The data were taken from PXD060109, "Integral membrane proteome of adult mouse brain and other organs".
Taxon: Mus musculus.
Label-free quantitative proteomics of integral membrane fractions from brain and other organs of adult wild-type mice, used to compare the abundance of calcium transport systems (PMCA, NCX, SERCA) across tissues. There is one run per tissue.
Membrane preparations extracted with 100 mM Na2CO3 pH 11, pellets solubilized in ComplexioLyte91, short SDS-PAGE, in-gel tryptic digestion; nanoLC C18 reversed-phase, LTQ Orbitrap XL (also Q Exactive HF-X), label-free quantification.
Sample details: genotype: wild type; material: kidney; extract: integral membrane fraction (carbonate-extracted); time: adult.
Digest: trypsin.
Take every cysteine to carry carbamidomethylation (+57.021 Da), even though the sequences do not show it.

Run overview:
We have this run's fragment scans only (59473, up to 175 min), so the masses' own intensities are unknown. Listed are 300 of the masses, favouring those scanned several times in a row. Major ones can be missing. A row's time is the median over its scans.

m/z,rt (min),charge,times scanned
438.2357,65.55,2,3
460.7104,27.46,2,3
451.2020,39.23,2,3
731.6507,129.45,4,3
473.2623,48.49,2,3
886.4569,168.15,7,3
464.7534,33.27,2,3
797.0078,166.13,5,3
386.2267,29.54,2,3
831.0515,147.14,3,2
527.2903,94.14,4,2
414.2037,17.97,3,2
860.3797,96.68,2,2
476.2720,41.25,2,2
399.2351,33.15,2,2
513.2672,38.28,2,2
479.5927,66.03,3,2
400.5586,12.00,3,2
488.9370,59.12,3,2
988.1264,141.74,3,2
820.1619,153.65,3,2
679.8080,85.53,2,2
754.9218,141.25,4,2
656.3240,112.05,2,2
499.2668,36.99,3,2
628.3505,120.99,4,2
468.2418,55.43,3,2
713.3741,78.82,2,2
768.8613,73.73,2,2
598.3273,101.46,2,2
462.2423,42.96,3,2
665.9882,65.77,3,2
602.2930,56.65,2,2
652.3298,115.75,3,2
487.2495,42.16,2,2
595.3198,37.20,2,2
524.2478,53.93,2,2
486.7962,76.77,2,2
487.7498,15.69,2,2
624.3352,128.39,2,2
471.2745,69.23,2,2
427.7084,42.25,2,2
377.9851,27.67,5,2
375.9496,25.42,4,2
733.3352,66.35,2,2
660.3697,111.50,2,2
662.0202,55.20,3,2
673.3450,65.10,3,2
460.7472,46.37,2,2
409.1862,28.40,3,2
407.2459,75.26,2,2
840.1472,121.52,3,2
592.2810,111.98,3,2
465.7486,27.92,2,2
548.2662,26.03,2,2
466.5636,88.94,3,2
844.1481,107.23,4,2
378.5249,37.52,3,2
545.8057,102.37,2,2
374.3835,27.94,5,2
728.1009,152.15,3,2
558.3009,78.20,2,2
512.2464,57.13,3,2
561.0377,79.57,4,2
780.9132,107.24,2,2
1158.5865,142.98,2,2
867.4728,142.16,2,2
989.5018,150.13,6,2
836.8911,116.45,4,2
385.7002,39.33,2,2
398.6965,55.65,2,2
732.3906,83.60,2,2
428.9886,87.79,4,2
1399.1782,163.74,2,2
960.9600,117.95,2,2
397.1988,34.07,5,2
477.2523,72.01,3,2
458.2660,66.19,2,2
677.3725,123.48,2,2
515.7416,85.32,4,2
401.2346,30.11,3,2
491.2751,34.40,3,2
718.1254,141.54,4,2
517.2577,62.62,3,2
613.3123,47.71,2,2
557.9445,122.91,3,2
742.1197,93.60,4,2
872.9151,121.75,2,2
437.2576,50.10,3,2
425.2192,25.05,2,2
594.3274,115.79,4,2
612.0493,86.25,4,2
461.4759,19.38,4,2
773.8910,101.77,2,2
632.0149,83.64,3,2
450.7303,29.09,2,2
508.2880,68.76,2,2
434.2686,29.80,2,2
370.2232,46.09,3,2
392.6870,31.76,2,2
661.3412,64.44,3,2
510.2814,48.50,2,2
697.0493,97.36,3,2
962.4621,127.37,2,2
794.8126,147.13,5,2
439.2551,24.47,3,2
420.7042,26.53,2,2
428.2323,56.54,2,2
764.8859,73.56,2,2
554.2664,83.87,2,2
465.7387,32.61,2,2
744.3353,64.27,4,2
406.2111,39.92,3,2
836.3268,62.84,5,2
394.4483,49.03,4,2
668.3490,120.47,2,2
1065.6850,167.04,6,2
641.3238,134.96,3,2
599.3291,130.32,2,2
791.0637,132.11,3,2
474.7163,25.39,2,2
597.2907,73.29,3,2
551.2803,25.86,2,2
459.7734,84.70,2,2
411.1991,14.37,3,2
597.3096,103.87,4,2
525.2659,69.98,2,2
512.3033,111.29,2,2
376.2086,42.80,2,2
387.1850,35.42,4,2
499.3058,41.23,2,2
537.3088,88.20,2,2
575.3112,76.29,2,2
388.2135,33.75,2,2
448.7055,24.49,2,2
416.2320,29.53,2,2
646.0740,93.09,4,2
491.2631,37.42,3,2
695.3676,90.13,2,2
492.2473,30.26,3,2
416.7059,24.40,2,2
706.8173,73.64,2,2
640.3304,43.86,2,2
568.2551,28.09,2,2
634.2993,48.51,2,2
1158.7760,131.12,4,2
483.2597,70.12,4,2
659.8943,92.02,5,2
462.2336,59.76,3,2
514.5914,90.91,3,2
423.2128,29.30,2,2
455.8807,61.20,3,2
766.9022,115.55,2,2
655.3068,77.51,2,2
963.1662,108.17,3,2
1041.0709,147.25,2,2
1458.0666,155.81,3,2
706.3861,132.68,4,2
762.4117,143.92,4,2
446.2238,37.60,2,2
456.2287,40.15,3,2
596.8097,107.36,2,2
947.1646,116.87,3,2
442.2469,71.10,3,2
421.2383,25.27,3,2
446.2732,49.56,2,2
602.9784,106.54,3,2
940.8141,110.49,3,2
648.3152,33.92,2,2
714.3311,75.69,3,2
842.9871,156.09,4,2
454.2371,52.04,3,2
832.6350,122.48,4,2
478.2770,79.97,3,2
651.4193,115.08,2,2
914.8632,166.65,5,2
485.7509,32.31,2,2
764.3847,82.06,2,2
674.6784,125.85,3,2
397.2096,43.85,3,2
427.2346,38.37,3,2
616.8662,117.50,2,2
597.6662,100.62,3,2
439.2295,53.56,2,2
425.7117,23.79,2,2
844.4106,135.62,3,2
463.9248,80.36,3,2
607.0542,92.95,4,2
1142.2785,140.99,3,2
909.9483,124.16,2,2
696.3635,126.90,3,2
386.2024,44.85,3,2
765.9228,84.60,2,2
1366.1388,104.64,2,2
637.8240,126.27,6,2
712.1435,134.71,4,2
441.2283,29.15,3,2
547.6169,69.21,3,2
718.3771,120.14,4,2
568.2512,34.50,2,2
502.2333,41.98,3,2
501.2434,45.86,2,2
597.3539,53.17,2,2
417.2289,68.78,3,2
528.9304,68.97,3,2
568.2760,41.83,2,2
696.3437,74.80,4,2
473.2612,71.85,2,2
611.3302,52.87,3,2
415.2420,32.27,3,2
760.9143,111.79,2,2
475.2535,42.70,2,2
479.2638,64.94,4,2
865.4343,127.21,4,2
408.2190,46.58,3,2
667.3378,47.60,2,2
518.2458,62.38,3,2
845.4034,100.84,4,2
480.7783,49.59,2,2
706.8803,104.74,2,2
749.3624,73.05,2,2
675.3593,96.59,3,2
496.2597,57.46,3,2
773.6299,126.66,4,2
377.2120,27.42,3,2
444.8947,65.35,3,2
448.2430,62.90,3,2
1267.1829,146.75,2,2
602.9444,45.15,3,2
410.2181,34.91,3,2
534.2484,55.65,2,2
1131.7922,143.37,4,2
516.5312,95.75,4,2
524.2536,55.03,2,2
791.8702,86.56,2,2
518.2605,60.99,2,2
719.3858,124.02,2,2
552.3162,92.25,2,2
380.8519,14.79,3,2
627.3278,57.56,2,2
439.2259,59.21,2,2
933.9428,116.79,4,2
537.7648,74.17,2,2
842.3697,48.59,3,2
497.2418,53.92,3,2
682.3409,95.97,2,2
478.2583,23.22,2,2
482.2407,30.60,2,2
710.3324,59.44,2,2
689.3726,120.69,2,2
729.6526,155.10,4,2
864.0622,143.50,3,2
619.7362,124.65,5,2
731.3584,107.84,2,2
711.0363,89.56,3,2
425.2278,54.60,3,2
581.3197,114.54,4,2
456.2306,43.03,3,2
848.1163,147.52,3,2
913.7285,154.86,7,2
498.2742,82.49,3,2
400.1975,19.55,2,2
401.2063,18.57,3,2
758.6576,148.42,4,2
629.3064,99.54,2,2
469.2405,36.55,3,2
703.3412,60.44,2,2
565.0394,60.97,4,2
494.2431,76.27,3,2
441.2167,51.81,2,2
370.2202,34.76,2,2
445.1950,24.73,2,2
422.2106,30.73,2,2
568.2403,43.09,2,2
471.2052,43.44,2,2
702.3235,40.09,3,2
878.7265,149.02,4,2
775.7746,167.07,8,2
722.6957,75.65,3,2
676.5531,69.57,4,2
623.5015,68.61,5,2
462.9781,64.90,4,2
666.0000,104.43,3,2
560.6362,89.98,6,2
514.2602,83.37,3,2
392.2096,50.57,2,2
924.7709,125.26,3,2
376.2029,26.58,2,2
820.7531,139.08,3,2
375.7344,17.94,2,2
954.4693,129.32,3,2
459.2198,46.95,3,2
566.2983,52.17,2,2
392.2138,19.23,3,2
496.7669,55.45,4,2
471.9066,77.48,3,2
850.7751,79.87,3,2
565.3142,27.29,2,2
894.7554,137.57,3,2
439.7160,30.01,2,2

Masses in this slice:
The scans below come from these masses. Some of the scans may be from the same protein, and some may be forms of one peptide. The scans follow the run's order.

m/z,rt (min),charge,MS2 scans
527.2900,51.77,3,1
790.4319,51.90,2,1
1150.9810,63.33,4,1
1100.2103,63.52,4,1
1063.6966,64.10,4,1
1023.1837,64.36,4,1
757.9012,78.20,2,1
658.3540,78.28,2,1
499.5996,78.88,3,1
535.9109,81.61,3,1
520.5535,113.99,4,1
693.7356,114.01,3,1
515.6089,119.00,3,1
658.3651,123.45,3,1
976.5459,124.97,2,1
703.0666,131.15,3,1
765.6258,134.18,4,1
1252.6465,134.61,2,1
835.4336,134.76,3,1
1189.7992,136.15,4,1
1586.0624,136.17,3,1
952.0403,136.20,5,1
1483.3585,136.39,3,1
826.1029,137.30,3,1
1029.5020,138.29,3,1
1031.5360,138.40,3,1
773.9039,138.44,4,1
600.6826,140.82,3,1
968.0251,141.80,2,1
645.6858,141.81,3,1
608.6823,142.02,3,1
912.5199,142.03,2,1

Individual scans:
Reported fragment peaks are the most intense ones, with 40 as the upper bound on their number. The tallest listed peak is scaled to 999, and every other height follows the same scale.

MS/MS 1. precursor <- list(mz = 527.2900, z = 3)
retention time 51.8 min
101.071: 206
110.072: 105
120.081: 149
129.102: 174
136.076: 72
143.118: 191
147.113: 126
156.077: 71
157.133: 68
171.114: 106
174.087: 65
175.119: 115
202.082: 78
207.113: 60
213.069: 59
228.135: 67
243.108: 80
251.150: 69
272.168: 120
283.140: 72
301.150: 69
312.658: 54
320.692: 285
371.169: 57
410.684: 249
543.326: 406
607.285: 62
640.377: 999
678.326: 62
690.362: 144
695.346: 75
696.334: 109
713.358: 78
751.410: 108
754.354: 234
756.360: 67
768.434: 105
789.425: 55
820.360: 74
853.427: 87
Ion assignments: {"175.119": "y1", "543.326": "y5", "272.168": "y5^2", "640.377": "y6", "320.692": "y6^2", "768.434": "y7", "171.114": "b2", "713.358": "b7", "751.410": "y7-17", "695.346": "b7-18", "696.334": "b7-17", "143.118": "a2", "228.135": "internal VQ", "243.108": "internal NQ", "371.169": "internal NQQ", "101.071": "Imm-Q"}
Candidate peptides: {"AVNQQTAVQPPATVR": "90%"}
Protein: Aminopeptidase N (Anpep, P97449)
Likely also present: NSVFQQGM[+15.9949]K (2+, m/z 527.75): y1 147.113, b2 202.082, b3 301.150, y5 607.285, y6 754.354, y7 853.427

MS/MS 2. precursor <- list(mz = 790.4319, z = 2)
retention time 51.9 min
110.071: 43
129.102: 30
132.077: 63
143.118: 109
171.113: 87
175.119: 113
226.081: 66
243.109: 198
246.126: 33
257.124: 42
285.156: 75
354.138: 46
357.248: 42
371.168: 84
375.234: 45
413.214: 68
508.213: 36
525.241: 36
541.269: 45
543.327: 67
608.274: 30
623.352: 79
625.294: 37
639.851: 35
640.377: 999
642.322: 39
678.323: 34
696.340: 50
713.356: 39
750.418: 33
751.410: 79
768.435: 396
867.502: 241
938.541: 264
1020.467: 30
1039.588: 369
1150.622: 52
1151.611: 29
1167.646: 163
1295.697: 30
Same neutral mass as scan 1, in a different charge state and at about the same time. The peaks in common include that scan's b2, b7, y1, y5, y6 and y7.
Ion assignments: {"175.119": "y1", "375.234": "y3", "543.327": "y5", "640.377": "y6", "768.435": "y7", "867.502": "y8", "938.541": "y9", "1039.588": "y10", "1167.646": "y11", "1295.697": "y12", "171.113": "b2", "285.156": "b3", "413.214": "b4", "541.269": "b5", "642.322": "b6", "713.356": "b7", "623.352": "y6-17", "750.418": "y7-18", "751.410": "y7-17", "1150.622": "y11-17", "639.851": "y12-17^2", "625.294": "b6-17", "143.118": "a2", "243.109": "internal NQ", "257.124": "internal QQ", "371.168": "internal NQQ"}
Candidate peptides: {"AVNQQTAVQPPATVR": "99%"}
Protein: Aminopeptidase N (Anpep, P97449)

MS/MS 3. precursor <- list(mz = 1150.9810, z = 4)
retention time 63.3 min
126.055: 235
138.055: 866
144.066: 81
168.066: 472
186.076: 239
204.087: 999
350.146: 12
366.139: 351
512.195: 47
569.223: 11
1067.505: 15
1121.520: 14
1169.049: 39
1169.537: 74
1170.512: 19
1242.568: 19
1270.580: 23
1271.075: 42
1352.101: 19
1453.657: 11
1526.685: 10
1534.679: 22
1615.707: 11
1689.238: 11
Ion assignments: no assignments
Candidate peptides: unidentified

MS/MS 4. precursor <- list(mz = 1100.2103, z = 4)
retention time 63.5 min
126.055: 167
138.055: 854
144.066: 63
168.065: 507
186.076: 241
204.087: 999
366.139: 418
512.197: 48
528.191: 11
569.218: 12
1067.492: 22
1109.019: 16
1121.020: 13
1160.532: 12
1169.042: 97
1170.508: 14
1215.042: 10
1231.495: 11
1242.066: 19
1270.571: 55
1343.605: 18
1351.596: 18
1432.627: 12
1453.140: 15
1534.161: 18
Ion assignments: no assignments
Candidate peptides: not identified

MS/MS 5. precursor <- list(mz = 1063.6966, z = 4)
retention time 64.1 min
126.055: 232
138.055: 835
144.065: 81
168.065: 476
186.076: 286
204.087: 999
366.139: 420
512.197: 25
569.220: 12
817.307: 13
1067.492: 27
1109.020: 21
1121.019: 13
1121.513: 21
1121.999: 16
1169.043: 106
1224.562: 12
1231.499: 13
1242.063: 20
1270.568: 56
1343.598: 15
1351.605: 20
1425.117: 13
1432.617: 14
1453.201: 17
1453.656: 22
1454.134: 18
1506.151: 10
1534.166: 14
Ion assignments: no assignments
Candidate peptides: unidentified

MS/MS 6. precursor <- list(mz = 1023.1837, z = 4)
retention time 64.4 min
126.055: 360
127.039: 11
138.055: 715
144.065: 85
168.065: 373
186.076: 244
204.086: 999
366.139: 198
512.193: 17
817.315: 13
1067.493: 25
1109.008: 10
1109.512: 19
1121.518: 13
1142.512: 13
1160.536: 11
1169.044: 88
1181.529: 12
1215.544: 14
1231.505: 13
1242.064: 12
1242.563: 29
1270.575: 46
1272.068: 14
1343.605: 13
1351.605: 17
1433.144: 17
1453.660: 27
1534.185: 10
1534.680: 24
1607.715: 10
Ion assignments: no assignments
Candidate peptides: none found

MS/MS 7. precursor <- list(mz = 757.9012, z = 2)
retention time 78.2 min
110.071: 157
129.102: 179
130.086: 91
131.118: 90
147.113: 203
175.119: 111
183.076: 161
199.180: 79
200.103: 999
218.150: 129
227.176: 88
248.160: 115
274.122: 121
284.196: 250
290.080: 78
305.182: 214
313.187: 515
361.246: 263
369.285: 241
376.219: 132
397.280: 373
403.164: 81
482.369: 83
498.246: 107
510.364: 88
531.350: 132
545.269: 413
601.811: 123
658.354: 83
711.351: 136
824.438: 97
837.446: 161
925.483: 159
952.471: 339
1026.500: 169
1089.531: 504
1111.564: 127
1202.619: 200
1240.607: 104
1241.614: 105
Ion assignments: {"147.113": "y1", "218.150": "y2", "305.182": "y3", "376.219": "y4", "837.446": "y8", "952.471": "y9", "1089.531": "y10", "545.269": "y10^2", "1202.619": "y11", "601.811": "y11^2", "658.354": "y12^2", "200.103": "b2", "313.187": "b3", "1026.500": "b9", "129.102": "y1-18", "130.086": "y1-17", "183.076": "b2-17", "199.180": "internal II-28", "227.176": "internal II", "110.071": "Imm-H"}
Candidate peptides: {"AQIIHDSFNLASAK": "99%"}
Protein: Aminopeptidase N (Anpep, P97449)

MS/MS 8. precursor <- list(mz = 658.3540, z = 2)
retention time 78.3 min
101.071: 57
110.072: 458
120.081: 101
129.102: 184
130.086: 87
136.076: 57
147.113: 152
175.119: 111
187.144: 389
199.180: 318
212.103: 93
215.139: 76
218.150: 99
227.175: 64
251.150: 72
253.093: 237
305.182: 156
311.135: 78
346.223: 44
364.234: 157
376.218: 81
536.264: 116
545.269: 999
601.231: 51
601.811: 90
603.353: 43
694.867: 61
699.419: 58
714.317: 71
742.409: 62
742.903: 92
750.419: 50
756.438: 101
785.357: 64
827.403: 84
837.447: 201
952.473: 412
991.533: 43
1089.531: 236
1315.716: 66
Against scan 7, the neutral mass is about 199.09 Da lighter. The peaks in common include that scan's y2, y3, y4, y8, y9, y10, y10^2 and y11^2. Moved by the same mass: scan 7's b9 to 827.403 (b7 here).
Ion assignments: {"147.113": "y1", "218.150": "y2", "305.182": "y3", "376.218": "y4", "750.419": "y7", "837.447": "y8", "952.473": "y9", "1089.531": "y10", "545.269": "y10^2", "601.811": "y11^2", "227.175": "b2", "364.234": "b3", "827.403": "b7", "129.102": "y1-18", "130.086": "y1-17", "536.264": "y10-18^2", "346.223": "b3-18", "199.180": "a2", "251.150": "internal IH", "253.093": "internal HD", "110.072": "Imm-H", "120.081": "Imm-F"}
Candidate peptides: {"IIHDSFNLASAK": "99%"}
Protein: Aminopeptidase N (Anpep, P97449)

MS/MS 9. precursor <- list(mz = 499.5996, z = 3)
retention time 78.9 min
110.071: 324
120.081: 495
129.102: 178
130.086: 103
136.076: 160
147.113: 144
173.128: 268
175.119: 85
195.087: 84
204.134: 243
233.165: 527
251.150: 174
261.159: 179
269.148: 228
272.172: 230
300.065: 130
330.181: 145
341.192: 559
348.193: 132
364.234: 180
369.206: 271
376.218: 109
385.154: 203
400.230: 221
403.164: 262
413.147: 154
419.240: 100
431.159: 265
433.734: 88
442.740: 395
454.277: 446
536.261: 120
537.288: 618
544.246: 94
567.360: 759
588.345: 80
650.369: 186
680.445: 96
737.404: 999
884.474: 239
Ion assignments: {"147.113": "y1", "376.218": "y4", "536.261": "y10^2", "129.102": "y1-18", "130.086": "y1-17", "110.071": "Imm-H", "120.081": "Imm-F"}
Candidate peptides: {"AQIIHD[-18.0106]SFNLASAK": "25%", "AQIIHDS[-18.0106]FNLASAK": "10%", "another sequence or form": "65%"}
Protein: Aminopeptidase N (Anpep, P97449), if the peptide is right

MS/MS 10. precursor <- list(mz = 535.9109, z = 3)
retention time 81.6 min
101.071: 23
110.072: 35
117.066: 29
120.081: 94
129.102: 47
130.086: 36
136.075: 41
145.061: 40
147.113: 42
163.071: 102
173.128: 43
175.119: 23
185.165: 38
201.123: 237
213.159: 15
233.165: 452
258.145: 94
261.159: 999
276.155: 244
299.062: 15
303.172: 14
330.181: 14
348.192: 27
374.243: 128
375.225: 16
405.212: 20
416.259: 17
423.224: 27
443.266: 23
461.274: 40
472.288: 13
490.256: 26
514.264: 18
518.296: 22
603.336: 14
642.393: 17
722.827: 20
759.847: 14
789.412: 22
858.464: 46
Ion assignments: {"147.113": "y1", "276.155": "y2", "375.225": "y3", "490.256": "y4", "603.336": "y5", "789.412": "y6", "759.847": "y12^2", "145.061": "b2", "129.102": "y1-18", "130.086": "y1-17", "258.145": "y2-18", "722.827": "y11-17^2", "117.066": "a2", "514.264": "internal WLDV", "101.071": "Imm-Q", "110.072": "Imm-H", "136.075": "Imm-Y"}
Candidate peptides: {"SGQEDHYWLDVEK": "99%"}
Protein: Aminopeptidase N (Anpep, P97449)

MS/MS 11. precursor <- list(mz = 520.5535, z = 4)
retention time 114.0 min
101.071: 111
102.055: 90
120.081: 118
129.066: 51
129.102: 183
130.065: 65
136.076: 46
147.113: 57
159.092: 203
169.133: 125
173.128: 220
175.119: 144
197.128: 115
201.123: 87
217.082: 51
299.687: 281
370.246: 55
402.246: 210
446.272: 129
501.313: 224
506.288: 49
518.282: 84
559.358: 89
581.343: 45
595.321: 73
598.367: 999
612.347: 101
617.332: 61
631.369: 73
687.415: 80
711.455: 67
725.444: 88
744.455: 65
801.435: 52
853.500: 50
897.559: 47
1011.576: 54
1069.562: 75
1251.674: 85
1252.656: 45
Ion assignments: {"175.119": "y1", "402.246": "y3", "501.313": "y4", "598.367": "y5", "299.687": "y5^2", "711.455": "y6", "897.559": "y8", "370.246": "b3", "612.347": "b5", "853.500": "b7", "1069.562": "b9", "581.343": "y5-17", "595.321": "b5-17", "1251.674": "b11-18", "1252.656": "b11-17", "169.133": "internal PV-28", "173.128": "internal LS-28", "197.128": "internal PV", "201.123": "internal LS", "217.082": "internal TD", "101.071": "Imm-Q"}
Candidate peptides: {"KLQNQLQTDLSVIPVINR": "99%"}
Protein: Aminopeptidase N (Anpep, P97449)

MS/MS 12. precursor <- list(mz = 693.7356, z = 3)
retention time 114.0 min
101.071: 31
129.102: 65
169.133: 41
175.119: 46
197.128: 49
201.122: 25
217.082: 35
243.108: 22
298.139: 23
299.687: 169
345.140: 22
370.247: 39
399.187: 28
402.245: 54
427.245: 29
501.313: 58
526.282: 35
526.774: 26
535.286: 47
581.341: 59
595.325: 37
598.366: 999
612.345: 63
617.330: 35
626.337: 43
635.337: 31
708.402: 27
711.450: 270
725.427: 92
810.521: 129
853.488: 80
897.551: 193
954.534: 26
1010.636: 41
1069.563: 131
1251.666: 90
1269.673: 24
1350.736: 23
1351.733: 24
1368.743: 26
Same neutral mass as scan 11, at another charge and at about the same time. The peaks in common include that scan's b9, y1, y3, y4, y5, y5^2, y6 and y8.
Ion assignments: {"175.119": "y1", "402.245": "y3", "501.313": "y4", "598.366": "y5", "299.687": "y5^2", "711.450": "y6", "810.521": "y7", "897.551": "y8", "1010.636": "y9", "370.247": "b3", "612.345": "b5", "725.427": "b6", "853.488": "b7", "427.245": "b7^2", "954.534": "b8", "1069.563": "b9", "535.286": "b9^2", "1269.673": "b11", "635.337": "b11^2", "1368.743": "b12", "581.341": "y5-17", "595.325": "b5-17", "708.402": "b6-17", "526.282": "b9-18^2", "526.774": "b9-17^2", "1251.666": "b11-18", "626.337": "b11-18^2", "1350.736": "b12-18", "169.133": "internal PV-28", "197.128": "internal PV", "201.122": "internal LS", "217.082": "internal TD", "243.108": "internal QN", "345.140": "internal QTD", "101.071": "Imm-Q", "1351.733": "b12-18 13C"}
Candidate peptides: {"KLQNQLQTDLSVIPVINR": "99%"}
Protein: Aminopeptidase N (Anpep, P97449)

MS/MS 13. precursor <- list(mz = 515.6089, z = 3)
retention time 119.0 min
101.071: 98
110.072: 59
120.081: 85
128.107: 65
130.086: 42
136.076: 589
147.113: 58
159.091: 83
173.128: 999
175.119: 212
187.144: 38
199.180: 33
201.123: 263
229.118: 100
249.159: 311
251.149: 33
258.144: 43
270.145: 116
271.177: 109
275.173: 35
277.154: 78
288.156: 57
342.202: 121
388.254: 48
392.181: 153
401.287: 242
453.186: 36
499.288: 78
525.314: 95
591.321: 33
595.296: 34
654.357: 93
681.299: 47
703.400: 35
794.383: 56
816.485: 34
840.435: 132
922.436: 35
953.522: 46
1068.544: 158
Ion assignments: {"147.113": "y1", "275.173": "y2", "388.254": "y3", "525.314": "y4", "654.357": "y5", "840.435": "y6", "953.522": "y7", "1068.544": "y8", "591.321": "y9^2", "201.123": "b2", "130.086": "y1-17", "258.144": "y2-17", "173.128": "a2", "229.118": "internal LD", "249.159": "internal YL-28", "251.149": "internal HL", "277.154": "internal YL", "342.202": "internal LDL", "392.181": "internal YLD", "453.186": "internal WEH", "101.071": "Imm-Q", "110.072": "Imm-H", "136.076": "Imm-Y", "159.091": "Imm-W"}
Candidate peptides: {"TVYLDLWEHLQK": "99%"}
Protein: Aminopeptidase N (Anpep, P97449)

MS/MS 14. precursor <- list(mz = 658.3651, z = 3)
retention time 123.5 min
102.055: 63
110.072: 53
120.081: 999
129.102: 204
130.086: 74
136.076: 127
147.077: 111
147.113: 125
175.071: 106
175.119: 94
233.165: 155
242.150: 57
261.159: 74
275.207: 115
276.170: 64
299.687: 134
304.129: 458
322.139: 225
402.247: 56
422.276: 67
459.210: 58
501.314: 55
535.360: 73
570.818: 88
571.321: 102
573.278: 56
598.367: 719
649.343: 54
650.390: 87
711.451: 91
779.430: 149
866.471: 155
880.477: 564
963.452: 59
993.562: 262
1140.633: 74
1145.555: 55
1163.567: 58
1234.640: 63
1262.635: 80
Against scan 11, the neutral mass is about 106.11 Da lighter. Recurring here: that scan's y1, y3, y4, y5, y5^2 and y6. Moved by the same mass: that scan's b9 to 963.452 (b8 here).
Ion assignments: {"175.119": "y1", "402.247": "y3", "501.314": "y4", "598.367": "y5", "299.687": "y5^2", "711.451": "y6", "866.471": "y15^2", "242.150": "b2", "963.452": "b8", "1163.567": "b10", "1262.635": "b11", "1145.555": "b10-18", "1234.640": "a11"}
Candidate peptides: {"LQNQLQTDLSVIPVINR, carrying a sodium ion in place of a proton (+21.982 Da) at an undetermined site": "90%"}
Protein: Aminopeptidase N (Anpep, P97449)

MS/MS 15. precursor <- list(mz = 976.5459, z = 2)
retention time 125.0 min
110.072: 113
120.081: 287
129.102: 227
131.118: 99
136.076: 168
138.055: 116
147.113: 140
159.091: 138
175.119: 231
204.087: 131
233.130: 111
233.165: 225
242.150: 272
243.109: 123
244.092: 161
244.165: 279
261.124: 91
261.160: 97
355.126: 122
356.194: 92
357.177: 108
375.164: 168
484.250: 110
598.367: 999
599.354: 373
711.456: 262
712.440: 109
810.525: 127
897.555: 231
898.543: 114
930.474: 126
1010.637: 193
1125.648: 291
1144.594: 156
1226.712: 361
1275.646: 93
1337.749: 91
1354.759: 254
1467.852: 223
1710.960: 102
Compared with scan 14, the neutral mass is about 21.00 Da lighter. Recurring here: scan 14's b2, y1, y5 and y6.
Ion assignments: {"175.119": "y1", "598.367": "y5", "711.456": "y6", "810.525": "y7", "897.555": "y8", "1010.637": "y9", "1125.648": "y10", "1226.712": "y11", "1354.759": "y12", "1467.852": "y13", "1710.960": "y15", "242.150": "b2", "357.177": "b3", "1337.749": "y12-17", "244.092": "internal QN[+0.9840]"}
Candidate peptides: {"LQN[+0.9840]QLQTDLSVIPVINR": "70%", "LQNQ[+0.9840]LQTDLSVIPVINR": "20%", "LQNQLQTDLSVIPVINR selected as M+1": "10%"}
Protein: Aminopeptidase N (Anpep, P97449)

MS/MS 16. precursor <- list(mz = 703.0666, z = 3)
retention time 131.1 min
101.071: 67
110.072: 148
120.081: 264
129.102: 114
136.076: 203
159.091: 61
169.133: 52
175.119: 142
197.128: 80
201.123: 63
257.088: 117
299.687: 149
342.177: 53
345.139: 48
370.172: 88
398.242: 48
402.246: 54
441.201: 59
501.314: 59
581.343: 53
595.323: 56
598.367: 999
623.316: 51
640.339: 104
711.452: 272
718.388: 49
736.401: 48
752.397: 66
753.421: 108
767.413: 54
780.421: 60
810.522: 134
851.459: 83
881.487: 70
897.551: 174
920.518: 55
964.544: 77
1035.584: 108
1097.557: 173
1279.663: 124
Ion assignments: {"175.119": "y1", "402.246": "y3", "501.314": "y4", "598.367": "y5", "299.687": "y5^2", "711.452": "y6", "810.522": "y7", "897.551": "y8", "398.242": "b3", "640.339": "b5", "753.421": "b6", "881.487": "b7", "1097.557": "b9", "581.343": "y5-17", "623.316": "b5-17", "736.401": "b6-17", "1279.663": "b11-18", "129.102": "a1", "169.133": "internal PV-28", "197.128": "internal PV", "201.123": "internal LS", "345.139": "internal QTD", "101.071": "Imm-Q"}
Candidate peptides: {"[+27.9949]-KLQNQLQTDLSVIPVINR": "45%", "another sequence or form": "55%"}
Protein: Aminopeptidase N (Anpep, P97449), if the peptide is right

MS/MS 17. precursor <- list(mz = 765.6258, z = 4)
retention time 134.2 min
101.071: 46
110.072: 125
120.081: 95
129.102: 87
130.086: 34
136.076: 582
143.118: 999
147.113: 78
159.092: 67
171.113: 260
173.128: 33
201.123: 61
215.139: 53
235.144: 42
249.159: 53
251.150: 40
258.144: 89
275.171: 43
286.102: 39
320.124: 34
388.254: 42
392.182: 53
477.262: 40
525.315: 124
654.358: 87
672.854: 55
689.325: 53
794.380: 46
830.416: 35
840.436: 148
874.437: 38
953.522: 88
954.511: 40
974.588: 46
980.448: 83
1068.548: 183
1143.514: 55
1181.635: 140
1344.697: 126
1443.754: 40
Relative to scan 13, this peptide measures about 1514.67 Da heavier. Recurring here: that scan's y1, y2, y3, y4, y5, y6, y7 and y8.
Ion assignments: {"147.113": "y1", "275.171": "y2", "388.254": "y3", "525.315": "y4", "654.358": "y5", "840.436": "y6", "953.522": "y7", "477.262": "y7^2", "1068.548": "y8", "1181.635": "y9", "1344.697": "y10", "672.854": "y10^2", "1443.754": "y11", "830.416": "y13^2", "171.113": "b2", "258.144": "b3", "129.102": "y1-18", "130.086": "y1-17", "143.118": "a2", "173.128": "internal LS-28", "201.123": "internal LS", "251.150": "internal LH", "392.182": "internal YLD", "101.071": "Imm-Q", "110.072": "Imm-H", "136.076": "Imm-Y", "159.092": "Imm-W"}
Candidate peptides: {"GLSSYLHTYQYSN[+0.9840]TVYLDLWEHLQK": "80%", "GLSSYLHTYQ[+0.9840]YSNTVYLDLWEHLQK": "10%"}
Protein: Aminopeptidase N (Anpep, P97449)

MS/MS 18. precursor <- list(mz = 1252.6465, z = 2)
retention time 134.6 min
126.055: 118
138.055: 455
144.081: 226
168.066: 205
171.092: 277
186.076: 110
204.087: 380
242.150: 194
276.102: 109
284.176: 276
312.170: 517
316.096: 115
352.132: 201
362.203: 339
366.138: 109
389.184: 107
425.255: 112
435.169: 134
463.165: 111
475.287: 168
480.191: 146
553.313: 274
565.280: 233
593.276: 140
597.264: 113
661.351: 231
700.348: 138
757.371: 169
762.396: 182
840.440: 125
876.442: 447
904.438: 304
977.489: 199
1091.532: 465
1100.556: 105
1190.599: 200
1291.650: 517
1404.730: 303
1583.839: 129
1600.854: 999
Ion assignments: {"362.203": "y3", "475.287": "y4", "661.351": "y6", "762.396": "y7", "876.442": "y8", "977.489": "y9", "1091.532": "y10", "1190.599": "y11", "1291.650": "y12", "1404.730": "y13", "1600.854": "y15", "700.348": "b5", "757.371": "b6", "904.438": "b7", "1100.556": "b9", "1583.839": "y15-17", "242.150": "internal LQ"}
Candidate peptides: {"[+27.9949]-WILQMGFPVITVNTNTGEISQK": "80%", "another sequence or form": "20%"}
Protein: Aminopeptidase N (Anpep, P97449), if the peptide is right

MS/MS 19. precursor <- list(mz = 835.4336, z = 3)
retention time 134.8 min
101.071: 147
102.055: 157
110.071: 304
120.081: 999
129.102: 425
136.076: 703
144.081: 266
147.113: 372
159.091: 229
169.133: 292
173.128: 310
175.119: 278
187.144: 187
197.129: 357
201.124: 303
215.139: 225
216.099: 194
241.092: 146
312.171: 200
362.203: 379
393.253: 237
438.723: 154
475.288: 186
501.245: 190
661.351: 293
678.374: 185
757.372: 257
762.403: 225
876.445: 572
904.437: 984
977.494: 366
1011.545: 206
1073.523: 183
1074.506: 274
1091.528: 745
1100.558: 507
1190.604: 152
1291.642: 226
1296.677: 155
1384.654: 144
Ion assignments: {"147.113": "y1", "362.203": "y3", "475.288": "y4", "661.351": "y6", "762.403": "y7", "876.445": "y8", "438.723": "y8^2", "977.494": "y9", "1091.528": "y10", "1190.604": "y11", "1291.642": "y12", "757.372": "b6", "904.437": "b7", "1100.558": "b9", "129.102": "y1-18", "1073.523": "y10-18", "1074.506": "y10-17", "1296.677": "b11-18", "169.133": "internal PV-28", "173.128": "internal TV-28", "187.144": "internal IT-28", "197.129": "internal PV", "201.124": "internal TV", "215.139": "internal IT", "216.099": "internal NT", "101.071": "Imm-Q", "102.055": "Imm-E", "120.081": "Imm-F", "159.091": "Imm-W"}
Candidate peptides: {"[+27.9949]-WILQMGFPVITVNTNTGEISQK": "70%", "another sequence or form": "30%"}
Protein: Aminopeptidase N (Anpep, P97449), if the peptide is right

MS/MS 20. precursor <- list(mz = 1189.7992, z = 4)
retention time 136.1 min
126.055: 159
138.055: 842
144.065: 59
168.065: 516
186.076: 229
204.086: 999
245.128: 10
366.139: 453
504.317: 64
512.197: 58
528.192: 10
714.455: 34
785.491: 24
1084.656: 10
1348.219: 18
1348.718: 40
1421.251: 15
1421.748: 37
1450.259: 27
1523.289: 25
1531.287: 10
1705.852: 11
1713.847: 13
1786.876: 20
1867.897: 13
Ion assignments: {"504.317": "y4", "714.455": "y6", "785.491": "y7", "1084.656": "y9", "138.055": "HexNAc fragment oxonium", "144.065": "HexNAc fragment oxonium", "168.065": "HexNAc-2H2O oxonium", "186.076": "HexNAc-H2O oxonium", "204.086": "HexNAc oxonium", "366.139": "HexHexNAc oxonium", "512.197": "HexHexNAcFuc oxonium", "528.192": "Hex2HexNAc oxonium", "1348.219": "Y1^2", "1421.251": "Y1+Fuc^2", "245.128": "internal PF", "1348.718": "Y1^2 13C", "1421.748": "Y1+Fuc^2 13C"}
Candidate peptides: {"SNVTRPSEFNYIWIAPIPFLK plus an N-glycan near 2264 Da; its composition is open": "90%"}
Protein: Aminopeptidase N (Anpep, P97449)

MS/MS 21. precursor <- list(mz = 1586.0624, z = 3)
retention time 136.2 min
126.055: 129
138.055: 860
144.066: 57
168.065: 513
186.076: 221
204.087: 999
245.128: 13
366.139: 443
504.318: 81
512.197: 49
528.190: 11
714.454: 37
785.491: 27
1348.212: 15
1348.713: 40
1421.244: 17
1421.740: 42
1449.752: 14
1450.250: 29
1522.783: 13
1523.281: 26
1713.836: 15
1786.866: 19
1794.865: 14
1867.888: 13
Ion assignments: no assignments
Candidate peptides: no peptide assigned

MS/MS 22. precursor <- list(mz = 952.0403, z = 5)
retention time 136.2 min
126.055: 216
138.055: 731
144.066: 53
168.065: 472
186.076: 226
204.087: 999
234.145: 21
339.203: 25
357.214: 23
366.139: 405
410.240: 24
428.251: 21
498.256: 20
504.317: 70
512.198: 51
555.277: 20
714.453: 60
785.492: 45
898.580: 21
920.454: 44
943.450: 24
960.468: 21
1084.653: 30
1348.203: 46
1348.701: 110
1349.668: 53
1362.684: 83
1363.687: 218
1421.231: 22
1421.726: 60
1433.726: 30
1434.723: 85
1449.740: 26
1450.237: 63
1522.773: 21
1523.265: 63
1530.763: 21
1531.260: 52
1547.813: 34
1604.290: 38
Ion assignments: {"504.317": "y4", "714.453": "y6", "785.492": "y7", "898.580": "y8", "1084.653": "y9", "138.055": "HexNAc fragment oxonium", "144.066": "HexNAc fragment oxonium", "168.065": "HexNAc-2H2O oxonium", "186.076": "HexNAc-H2O oxonium", "204.087": "HexNAc oxonium", "366.139": "HexHexNAc oxonium", "512.198": "HexHexNAcFuc oxonium", "1348.203": "Y1^2", "1421.231": "Y1+Fuc^2", "1449.740": "Y2^2", "1522.773": "Y2+Fuc^2", "1530.763": "Y3^2", "1348.701": "Y1^2 13C", "1421.726": "Y1+Fuc^2 13C", "1450.237": "Y2^2 13C", "1523.265": "Y2+Fuc^2 13C", "1531.260": "Y3^2 13C"}
Candidate peptides: {"SNVTRPSEFNYIWIAPIPFLK, glycosylated (about 2264 Da of glycan, composition uncertain)": "90%"}
Protein: Aminopeptidase N (Anpep, P97449)

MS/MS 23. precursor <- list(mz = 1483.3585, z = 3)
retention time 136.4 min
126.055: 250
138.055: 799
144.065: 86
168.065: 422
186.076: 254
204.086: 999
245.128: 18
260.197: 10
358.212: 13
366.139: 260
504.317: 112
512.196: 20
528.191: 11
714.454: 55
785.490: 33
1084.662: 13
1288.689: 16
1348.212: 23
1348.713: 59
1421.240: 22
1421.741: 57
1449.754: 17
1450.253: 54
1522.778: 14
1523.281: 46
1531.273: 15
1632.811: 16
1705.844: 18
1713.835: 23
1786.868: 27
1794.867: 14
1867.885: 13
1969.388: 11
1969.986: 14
Ion assignments: {"260.197": "y2", "504.317": "y4", "714.454": "y6", "785.490": "y7", "1084.662": "y9", "138.055": "HexNAc fragment oxonium", "144.065": "HexNAc fragment oxonium", "168.065": "HexNAc-2H2O oxonium", "186.076": "HexNAc-H2O oxonium", "204.086": "HexNAc oxonium", "366.139": "HexHexNAc oxonium", "512.196": "HexHexNAcFuc oxonium", "528.191": "Hex2HexNAc oxonium", "1348.212": "Y1^2", "1421.240": "Y1+Fuc^2", "1449.754": "Y2^2", "1522.778": "Y2+Fuc^2", "245.128": "internal PF", "358.212": "internal IPF", "1348.713": "Y1^2 13C", "1421.741": "Y1+Fuc^2 13C", "1450.253": "Y2^2 13C", "1523.281": "Y2+Fuc^2 13C"}
Candidate peptides: {"SNVTRPSEFNYIWIAPIPFLK carrying about 1956 Da of N-glycan of unsettled composition": "90%"}
Protein: Aminopeptidase N (Anpep, P97449)

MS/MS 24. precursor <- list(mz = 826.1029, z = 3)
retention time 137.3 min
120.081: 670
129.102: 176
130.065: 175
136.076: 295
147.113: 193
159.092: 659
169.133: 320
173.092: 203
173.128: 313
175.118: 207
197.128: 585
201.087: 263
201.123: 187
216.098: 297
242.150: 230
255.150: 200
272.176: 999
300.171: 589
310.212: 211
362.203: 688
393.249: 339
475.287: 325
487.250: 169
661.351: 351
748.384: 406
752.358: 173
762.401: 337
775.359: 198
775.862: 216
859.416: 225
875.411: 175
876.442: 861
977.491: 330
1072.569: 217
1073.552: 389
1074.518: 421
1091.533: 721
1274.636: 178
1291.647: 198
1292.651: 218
Ion assignments: {"147.113": "y1", "362.203": "y3", "475.287": "y4", "661.351": "y6", "762.401": "y7", "977.491": "y9", "1091.533": "y10", "1291.647": "y12", "300.171": "b2", "876.442": "b7", "1072.569": "b9", "129.102": "y1-18", "173.092": "y3-17^2", "859.416": "b7-17", "272.176": "a2", "169.133": "internal PV-28", "173.128": "internal TV-28", "197.128": "internal PV", "201.123": "internal TV", "216.098": "internal NT", "242.150": "internal LQ", "310.212": "internal PVI", "120.081": "Imm-F", "159.092": "Imm-W", "1292.651": "y12 13C"}
Candidate peptides: {"WILQMGFPVITVNTNTGEISQK": "99%"}
Protein: Aminopeptidase N (Anpep, P97449)

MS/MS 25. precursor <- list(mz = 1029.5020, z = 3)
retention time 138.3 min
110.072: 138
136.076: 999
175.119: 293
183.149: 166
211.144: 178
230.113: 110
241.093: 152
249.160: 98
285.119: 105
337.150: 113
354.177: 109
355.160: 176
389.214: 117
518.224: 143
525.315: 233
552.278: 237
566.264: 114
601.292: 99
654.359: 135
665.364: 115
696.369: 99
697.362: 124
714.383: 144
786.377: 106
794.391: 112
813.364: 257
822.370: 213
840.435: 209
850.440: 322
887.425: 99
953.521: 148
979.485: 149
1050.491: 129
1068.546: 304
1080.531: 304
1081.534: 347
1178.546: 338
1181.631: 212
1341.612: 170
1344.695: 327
Against scan 13, this peptide measures about 1541.68 Da heavier. Shared peaks include scan 13's y4, y5, y6, y7 and y8.
Ion assignments: {"525.315": "y4", "654.359": "y5", "840.435": "y6", "953.521": "y7", "1068.546": "y8", "1181.631": "y9", "1344.695": "y10", "786.377": "b7", "887.425": "b8", "1050.491": "b9", "1178.546": "b10", "1341.612": "b11", "822.370": "b14^2", "355.160": "b4-18", "518.224": "b5-18", "813.364": "b14-18^2", "110.072": "Imm-H", "136.076": "Imm-Y"}
Candidate peptides: {"[+27.9949]-GLSSYLHTYQYSNTVYLDLWEHLQK": "80%", "another sequence or form": "20%"}
Protein: Aminopeptidase N (Anpep, P97449), if the peptide is right

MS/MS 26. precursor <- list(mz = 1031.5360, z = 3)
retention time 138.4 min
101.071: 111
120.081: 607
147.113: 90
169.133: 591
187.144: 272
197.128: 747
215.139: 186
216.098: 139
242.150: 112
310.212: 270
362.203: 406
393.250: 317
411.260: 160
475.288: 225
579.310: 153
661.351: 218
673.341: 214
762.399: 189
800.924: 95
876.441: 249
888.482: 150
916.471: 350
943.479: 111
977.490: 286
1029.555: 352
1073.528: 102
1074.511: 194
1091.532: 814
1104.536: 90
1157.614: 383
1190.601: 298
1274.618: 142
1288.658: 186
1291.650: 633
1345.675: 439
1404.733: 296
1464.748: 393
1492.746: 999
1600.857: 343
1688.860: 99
Relative to scan 24, this peptide measures about 616.30 Da heavier. The peaks in common include scan 24's y1, y3, y4, y6, y7, y9, y10 and y12. Shifted by that mass: scan 24's b2 to 916.471 (b7 here), b7 to 1492.746 (b12 here), b9 to 1688.860 (b14 here).
Ion assignments: {"147.113": "y1", "362.203": "y3", "475.288": "y4", "661.351": "y6", "762.399": "y7", "876.441": "y8", "977.490": "y9", "1091.532": "y10", "1190.601": "y11", "1291.650": "y12", "1404.733": "y13", "1600.857": "y15", "800.924": "y15^2", "215.139": "b2", "916.471": "b7", "1029.555": "b8", "1157.614": "b9", "579.310": "b9^2", "1288.658": "b10", "1345.675": "b11", "673.341": "b11^2", "1492.746": "b12", "1688.860": "b14", "1073.528": "y10-18", "1074.511": "y10-17", "1274.618": "y12-17", "197.128": "b2-18", "1464.748": "b26-18^2", "187.144": "a2", "888.482": "a7", "216.098": "internal NT", "242.150": "internal LQ", "310.212": "internal PVI", "411.260": "internal PVIT", "101.071": "Imm-Q", "120.081": "Imm-F"}
Candidate peptides: {"TIMDRWILQMGFPVITVNTNTGEISQK": "99%"}
Protein: Aminopeptidase N (Anpep, P97449)

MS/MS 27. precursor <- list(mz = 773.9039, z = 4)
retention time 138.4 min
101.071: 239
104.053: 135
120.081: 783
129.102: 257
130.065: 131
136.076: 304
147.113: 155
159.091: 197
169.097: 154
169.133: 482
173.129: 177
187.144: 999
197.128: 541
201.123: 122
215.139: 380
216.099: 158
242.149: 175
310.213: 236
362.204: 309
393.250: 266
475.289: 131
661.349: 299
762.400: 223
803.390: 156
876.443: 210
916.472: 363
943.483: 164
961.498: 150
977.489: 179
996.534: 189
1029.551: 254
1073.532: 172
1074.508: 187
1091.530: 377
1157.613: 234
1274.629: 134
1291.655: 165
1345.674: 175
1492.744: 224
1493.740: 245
Same neutral mass as scan 26, in a different charge state and at about the same time. Shared peaks include that scan's y3, y4, y6, y7, y8, y9, y10 and y12.
Ion assignments: {"147.113": "y1", "362.204": "y3", "475.289": "y4", "661.349": "y6", "762.400": "y7", "876.443": "y8", "977.489": "y9", "1091.530": "y10", "1291.655": "y12", "215.139": "b2", "803.390": "b6", "916.472": "b7", "1029.551": "b8", "1157.613": "b9", "1345.674": "b11", "1492.744": "b12", "129.102": "y1-18", "1073.532": "y10-18", "1074.508": "y10-17", "1274.629": "y12-17", "197.128": "b2-18", "943.483": "b16-17^2", "187.144": "a2", "173.129": "internal TV-28", "201.123": "internal TV", "216.099": "internal NT", "242.149": "internal LQ", "310.213": "internal PVI", "101.071": "Imm-Q", "104.053": "Imm-M", "120.081": "Imm-F", "159.091": "Imm-W", "1493.740": "b12 13C"}
Candidate peptides: {"TIMDRWILQMGFPVITVNTNTGEISQK": "99%"}
Protein: Aminopeptidase N (Anpep, P97449)

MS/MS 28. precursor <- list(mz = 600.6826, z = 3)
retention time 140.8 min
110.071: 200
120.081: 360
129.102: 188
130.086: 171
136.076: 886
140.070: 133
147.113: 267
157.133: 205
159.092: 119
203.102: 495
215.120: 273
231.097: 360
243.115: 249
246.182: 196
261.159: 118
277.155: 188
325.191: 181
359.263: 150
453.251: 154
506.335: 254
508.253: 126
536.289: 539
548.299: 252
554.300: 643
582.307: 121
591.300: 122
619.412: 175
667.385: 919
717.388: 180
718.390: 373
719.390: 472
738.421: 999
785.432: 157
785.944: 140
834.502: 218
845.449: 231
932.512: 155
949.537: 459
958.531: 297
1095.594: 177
Ion assignments: {"147.113": "y1", "246.182": "y2", "359.263": "y3", "506.335": "y4", "619.412": "y5", "834.502": "y7", "949.537": "y8", "554.300": "b5", "667.385": "b6", "738.421": "b7", "129.102": "y1-18", "130.086": "y1-17", "932.512": "y8-17", "243.115": "b2-18", "453.251": "b4-18", "536.289": "b5-18", "261.159": "internal LF", "120.081": "Imm-F"}
Candidate peptides: {"M[+15.9949]IPIT[-18.0106]LALDNTLFLVK": "45%", "another sequence or form": "55%"}
Protein: Aminopeptidase N (Anpep, P97449), if the peptide is right

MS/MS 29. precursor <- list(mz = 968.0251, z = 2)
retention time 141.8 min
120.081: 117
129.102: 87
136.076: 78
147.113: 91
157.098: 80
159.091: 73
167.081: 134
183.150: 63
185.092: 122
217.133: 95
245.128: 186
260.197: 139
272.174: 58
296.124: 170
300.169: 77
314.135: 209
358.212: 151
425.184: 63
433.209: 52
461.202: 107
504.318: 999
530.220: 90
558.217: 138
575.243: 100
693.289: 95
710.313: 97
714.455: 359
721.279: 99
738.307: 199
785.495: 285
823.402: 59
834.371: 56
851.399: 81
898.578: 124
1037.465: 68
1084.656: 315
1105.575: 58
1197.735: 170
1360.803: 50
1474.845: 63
Ion assignments: {"147.113": "y1", "260.197": "y2", "504.318": "y4", "714.455": "y6", "785.495": "y7", "898.578": "y8", "1084.656": "y9", "1197.735": "y10", "1360.803": "y11", "1474.845": "y12", "185.092": "b2", "314.135": "b3", "461.202": "b4", "575.243": "b5", "738.307": "b6", "851.399": "b7", "1037.465": "b8", "129.102": "y1-18", "167.081": "b2-18", "296.124": "b3-18", "558.217": "b5-17", "721.279": "b6-17", "834.371": "b7-17", "157.098": "a2", "433.209": "a4", "710.313": "a6", "823.402": "a7", "217.133": "internal PF-28", "245.128": "internal PF", "272.174": "internal IW-28", "300.169": "internal IW", "358.212": "internal IPF", "425.184": "internal FNY", "120.081": "Imm-F", "136.076": "Imm-Y", "159.091": "Imm-W"}
Candidate peptides: {"PSEFNYIWIAPIPFLK": "99%"}
Protein: Aminopeptidase N (Anpep, P97449)

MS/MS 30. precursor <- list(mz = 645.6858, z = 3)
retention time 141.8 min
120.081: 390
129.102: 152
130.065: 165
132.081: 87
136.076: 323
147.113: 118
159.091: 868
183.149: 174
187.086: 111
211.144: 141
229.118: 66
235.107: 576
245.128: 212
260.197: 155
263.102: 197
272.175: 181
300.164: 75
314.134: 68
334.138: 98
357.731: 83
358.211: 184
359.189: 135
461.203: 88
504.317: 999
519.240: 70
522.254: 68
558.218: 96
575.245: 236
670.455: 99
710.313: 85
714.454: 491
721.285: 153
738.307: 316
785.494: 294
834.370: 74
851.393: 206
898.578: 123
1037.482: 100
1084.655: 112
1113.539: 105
Same neutral mass as scan 29, in a different charge state and at about the same time. The peaks in common include scan 29's b7, y1, y2, y4, y6, y7, y8 and y9.
Ion assignments: {"147.113": "y1", "260.197": "y2", "504.317": "y4", "714.454": "y6", "357.731": "y6^2", "785.494": "y7", "898.578": "y8", "1084.655": "y9", "314.134": "b3", "461.203": "b4", "575.245": "b5", "738.307": "b6", "851.393": "b7", "129.102": "y1-18", "558.218": "b5-17", "721.285": "b6-17", "834.370": "b7-17", "710.313": "a6", "183.149": "internal PI-28", "211.144": "internal PI", "245.128": "internal PF", "358.211": "internal IPF", "120.081": "Imm-F", "136.076": "Imm-Y", "159.091": "Imm-W"}
Candidate peptides: {"PSEFNYIWIAPIPFLK": "99%"}
Protein: Aminopeptidase N (Anpep, P97449)

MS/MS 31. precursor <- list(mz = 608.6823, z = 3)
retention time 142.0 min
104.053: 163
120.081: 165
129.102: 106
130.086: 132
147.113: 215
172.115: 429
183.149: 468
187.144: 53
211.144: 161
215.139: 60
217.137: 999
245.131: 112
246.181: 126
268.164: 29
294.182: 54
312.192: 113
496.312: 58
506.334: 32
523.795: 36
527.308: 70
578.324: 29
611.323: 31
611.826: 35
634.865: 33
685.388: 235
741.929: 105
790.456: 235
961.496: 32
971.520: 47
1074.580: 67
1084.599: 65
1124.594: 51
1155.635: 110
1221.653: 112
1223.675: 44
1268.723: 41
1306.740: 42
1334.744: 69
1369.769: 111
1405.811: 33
Ion assignments: {"147.113": "y1", "246.181": "y2", "506.334": "y4", "971.520": "y8", "1084.599": "y9", "1155.635": "y10", "578.324": "y10^2", "1268.723": "y11", "634.865": "y11^2", "1369.769": "y12", "685.388": "y12^2", "741.929": "y13^2", "790.456": "y14^2", "527.308": "y14^3", "245.131": "b2", "129.102": "y1-18", "130.086": "y1-17", "217.137": "a2", "183.149": "internal IP-28", "187.144": "internal IT-28", "211.144": "internal IP", "215.139": "internal IT", "294.182": "internal PIT-18", "312.192": "internal PIT", "496.312": "internal PITLA", "104.053": "Imm-M", "120.081": "Imm-F"}
Candidate peptides: {"MIPITLALDNTLFLVK, carrying a sodium ion in place of a proton (+21.982 Da) at an undetermined site": "90%"}
Protein: Aminopeptidase N (Anpep, P97449)

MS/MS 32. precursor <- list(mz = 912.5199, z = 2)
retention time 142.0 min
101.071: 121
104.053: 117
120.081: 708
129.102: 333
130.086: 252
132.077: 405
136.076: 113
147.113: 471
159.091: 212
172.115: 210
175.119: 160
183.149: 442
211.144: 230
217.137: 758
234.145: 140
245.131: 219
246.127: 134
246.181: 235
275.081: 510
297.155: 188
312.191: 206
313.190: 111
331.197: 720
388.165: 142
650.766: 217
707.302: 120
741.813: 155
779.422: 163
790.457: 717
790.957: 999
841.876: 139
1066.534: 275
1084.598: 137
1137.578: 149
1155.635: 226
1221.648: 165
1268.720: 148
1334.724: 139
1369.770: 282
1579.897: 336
Ion assignments: {"147.113": "y1", "246.181": "y2", "1084.598": "y9", "1155.635": "y10", "1268.720": "y11", "1369.770": "y12", "1579.897": "y14", "790.457": "y14^2", "245.131": "b2", "129.102": "y1-18", "130.086": "y1-17", "217.137": "a2", "183.149": "internal IP-28", "211.144": "internal IP", "312.191": "internal PIT", "104.053": "Imm-M", "120.081": "Imm-F", "790.957": "y14^2 13C"}
Candidate peptides: {"MIPITLALDNTLFLVK, carrying a sodium ion in place of a proton (+21.982 Da) at an undetermined site": "40%", "another sequence or form": "60%"}
Protein: Aminopeptidase N (Anpep, P97449), if the peptide is right

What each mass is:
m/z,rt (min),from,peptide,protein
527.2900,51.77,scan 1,AVNQQTAVQPPATVR,Anpep
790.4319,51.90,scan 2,AVNQQTAVQPPATVR,Anpep
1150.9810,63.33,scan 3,unassigned,-
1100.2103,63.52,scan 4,unassigned,-
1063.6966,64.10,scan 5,unassigned,-
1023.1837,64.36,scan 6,unassigned,-
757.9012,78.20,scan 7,AQIIHDSFNLASAK,Anpep
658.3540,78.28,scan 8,IIHDSFNLASAK,Anpep
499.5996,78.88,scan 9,AQIIHD[-18.0106]SFNLASAK (only a guess),"Anpep, if the peptide is right"
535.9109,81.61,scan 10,SGQEDHYWLDVEK,Anpep
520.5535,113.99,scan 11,KLQNQLQTDLSVIPVINR,Anpep
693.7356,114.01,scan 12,KLQNQLQTDLSVIPVINR,Anpep
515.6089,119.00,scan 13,TVYLDLWEHLQK,Anpep
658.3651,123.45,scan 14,"LQNQLQTDLSVIPVINR, carrying a sodium ion in place of a proton (+21.982 Da) at an undetermined site",Anpep
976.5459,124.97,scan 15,LQN[+0.9840]QLQTDLSVIPVINR (modification uncertain),Anpep
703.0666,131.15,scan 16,[+27.9949]-KLQNQLQTDLSVIPVINR (only a guess),"Anpep, if the peptide is right"
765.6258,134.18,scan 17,GLSSYLHTYQYSN[+0.9840]TVYLDLWEHLQK (site uncertain),Anpep
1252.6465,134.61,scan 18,[+27.9949]-WILQMGFPVITVNTNTGEISQK (uncertain),"Anpep, if the peptide is right"
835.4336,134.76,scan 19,[+27.9949]-WILQMGFPVITVNTNTGEISQK (uncertain),"Anpep, if the peptide is right"
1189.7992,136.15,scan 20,SNVTRPSEFNYIWIAPIPFLK carrying about 2264 Da of N-glycan of unsettled composition,Anpep
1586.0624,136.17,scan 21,unassigned,-
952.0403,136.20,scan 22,SNVTRPSEFNYIWIAPIPFLK carrying about 2264 Da of N-glycan of unsettled composition,Anpep
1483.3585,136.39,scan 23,SNVTRPSEFNYIWIAPIPFLK carrying about 1956 Da of N-glycan of unsettled composition,Anpep
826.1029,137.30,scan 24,WILQMGFPVITVNTNTGEISQK,Anpep
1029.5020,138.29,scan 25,[+27.9949]-GLSSYLHTYQYSNTVYLDLWEHLQK (uncertain),"Anpep, if the peptide is right"
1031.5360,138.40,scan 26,TIMDRWILQMGFPVITVNTNTGEISQK,Anpep
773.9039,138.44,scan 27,TIMDRWILQMGFPVITVNTNTGEISQK,Anpep
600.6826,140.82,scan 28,M[+15.9949]IPIT[-18.0106]LALDNTLFLVK (only a guess),"Anpep, if the peptide is right"
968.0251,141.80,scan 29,PSEFNYIWIAPIPFLK,Anpep
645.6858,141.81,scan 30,PSEFNYIWIAPIPFLK,Anpep
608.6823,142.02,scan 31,MIPITLALDNTLFLVK + a sodium ion in place of a proton (+21.982 Da) (site open),Anpep
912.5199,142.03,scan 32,"MIPITLALDNTLFLVK plus a sodium ion in place of a proton (+21.982 Da), site not determined (only a guess)","Anpep, if the peptide is right"

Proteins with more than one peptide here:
- Scans 1, 2, 7, 8, 10, 11, 12, 13, 14, 15, 17, 20, 22, 23, 24, 26, 27, 29, 30 and 31: 13 peptides of Aminopeptidase N (Anpep, P97449). These scans cover residues 498-564, 572-605 and 640-687 of its 966 residues. Scans 9, 16, 18, 19, 25, 28 and 32 may belong here too.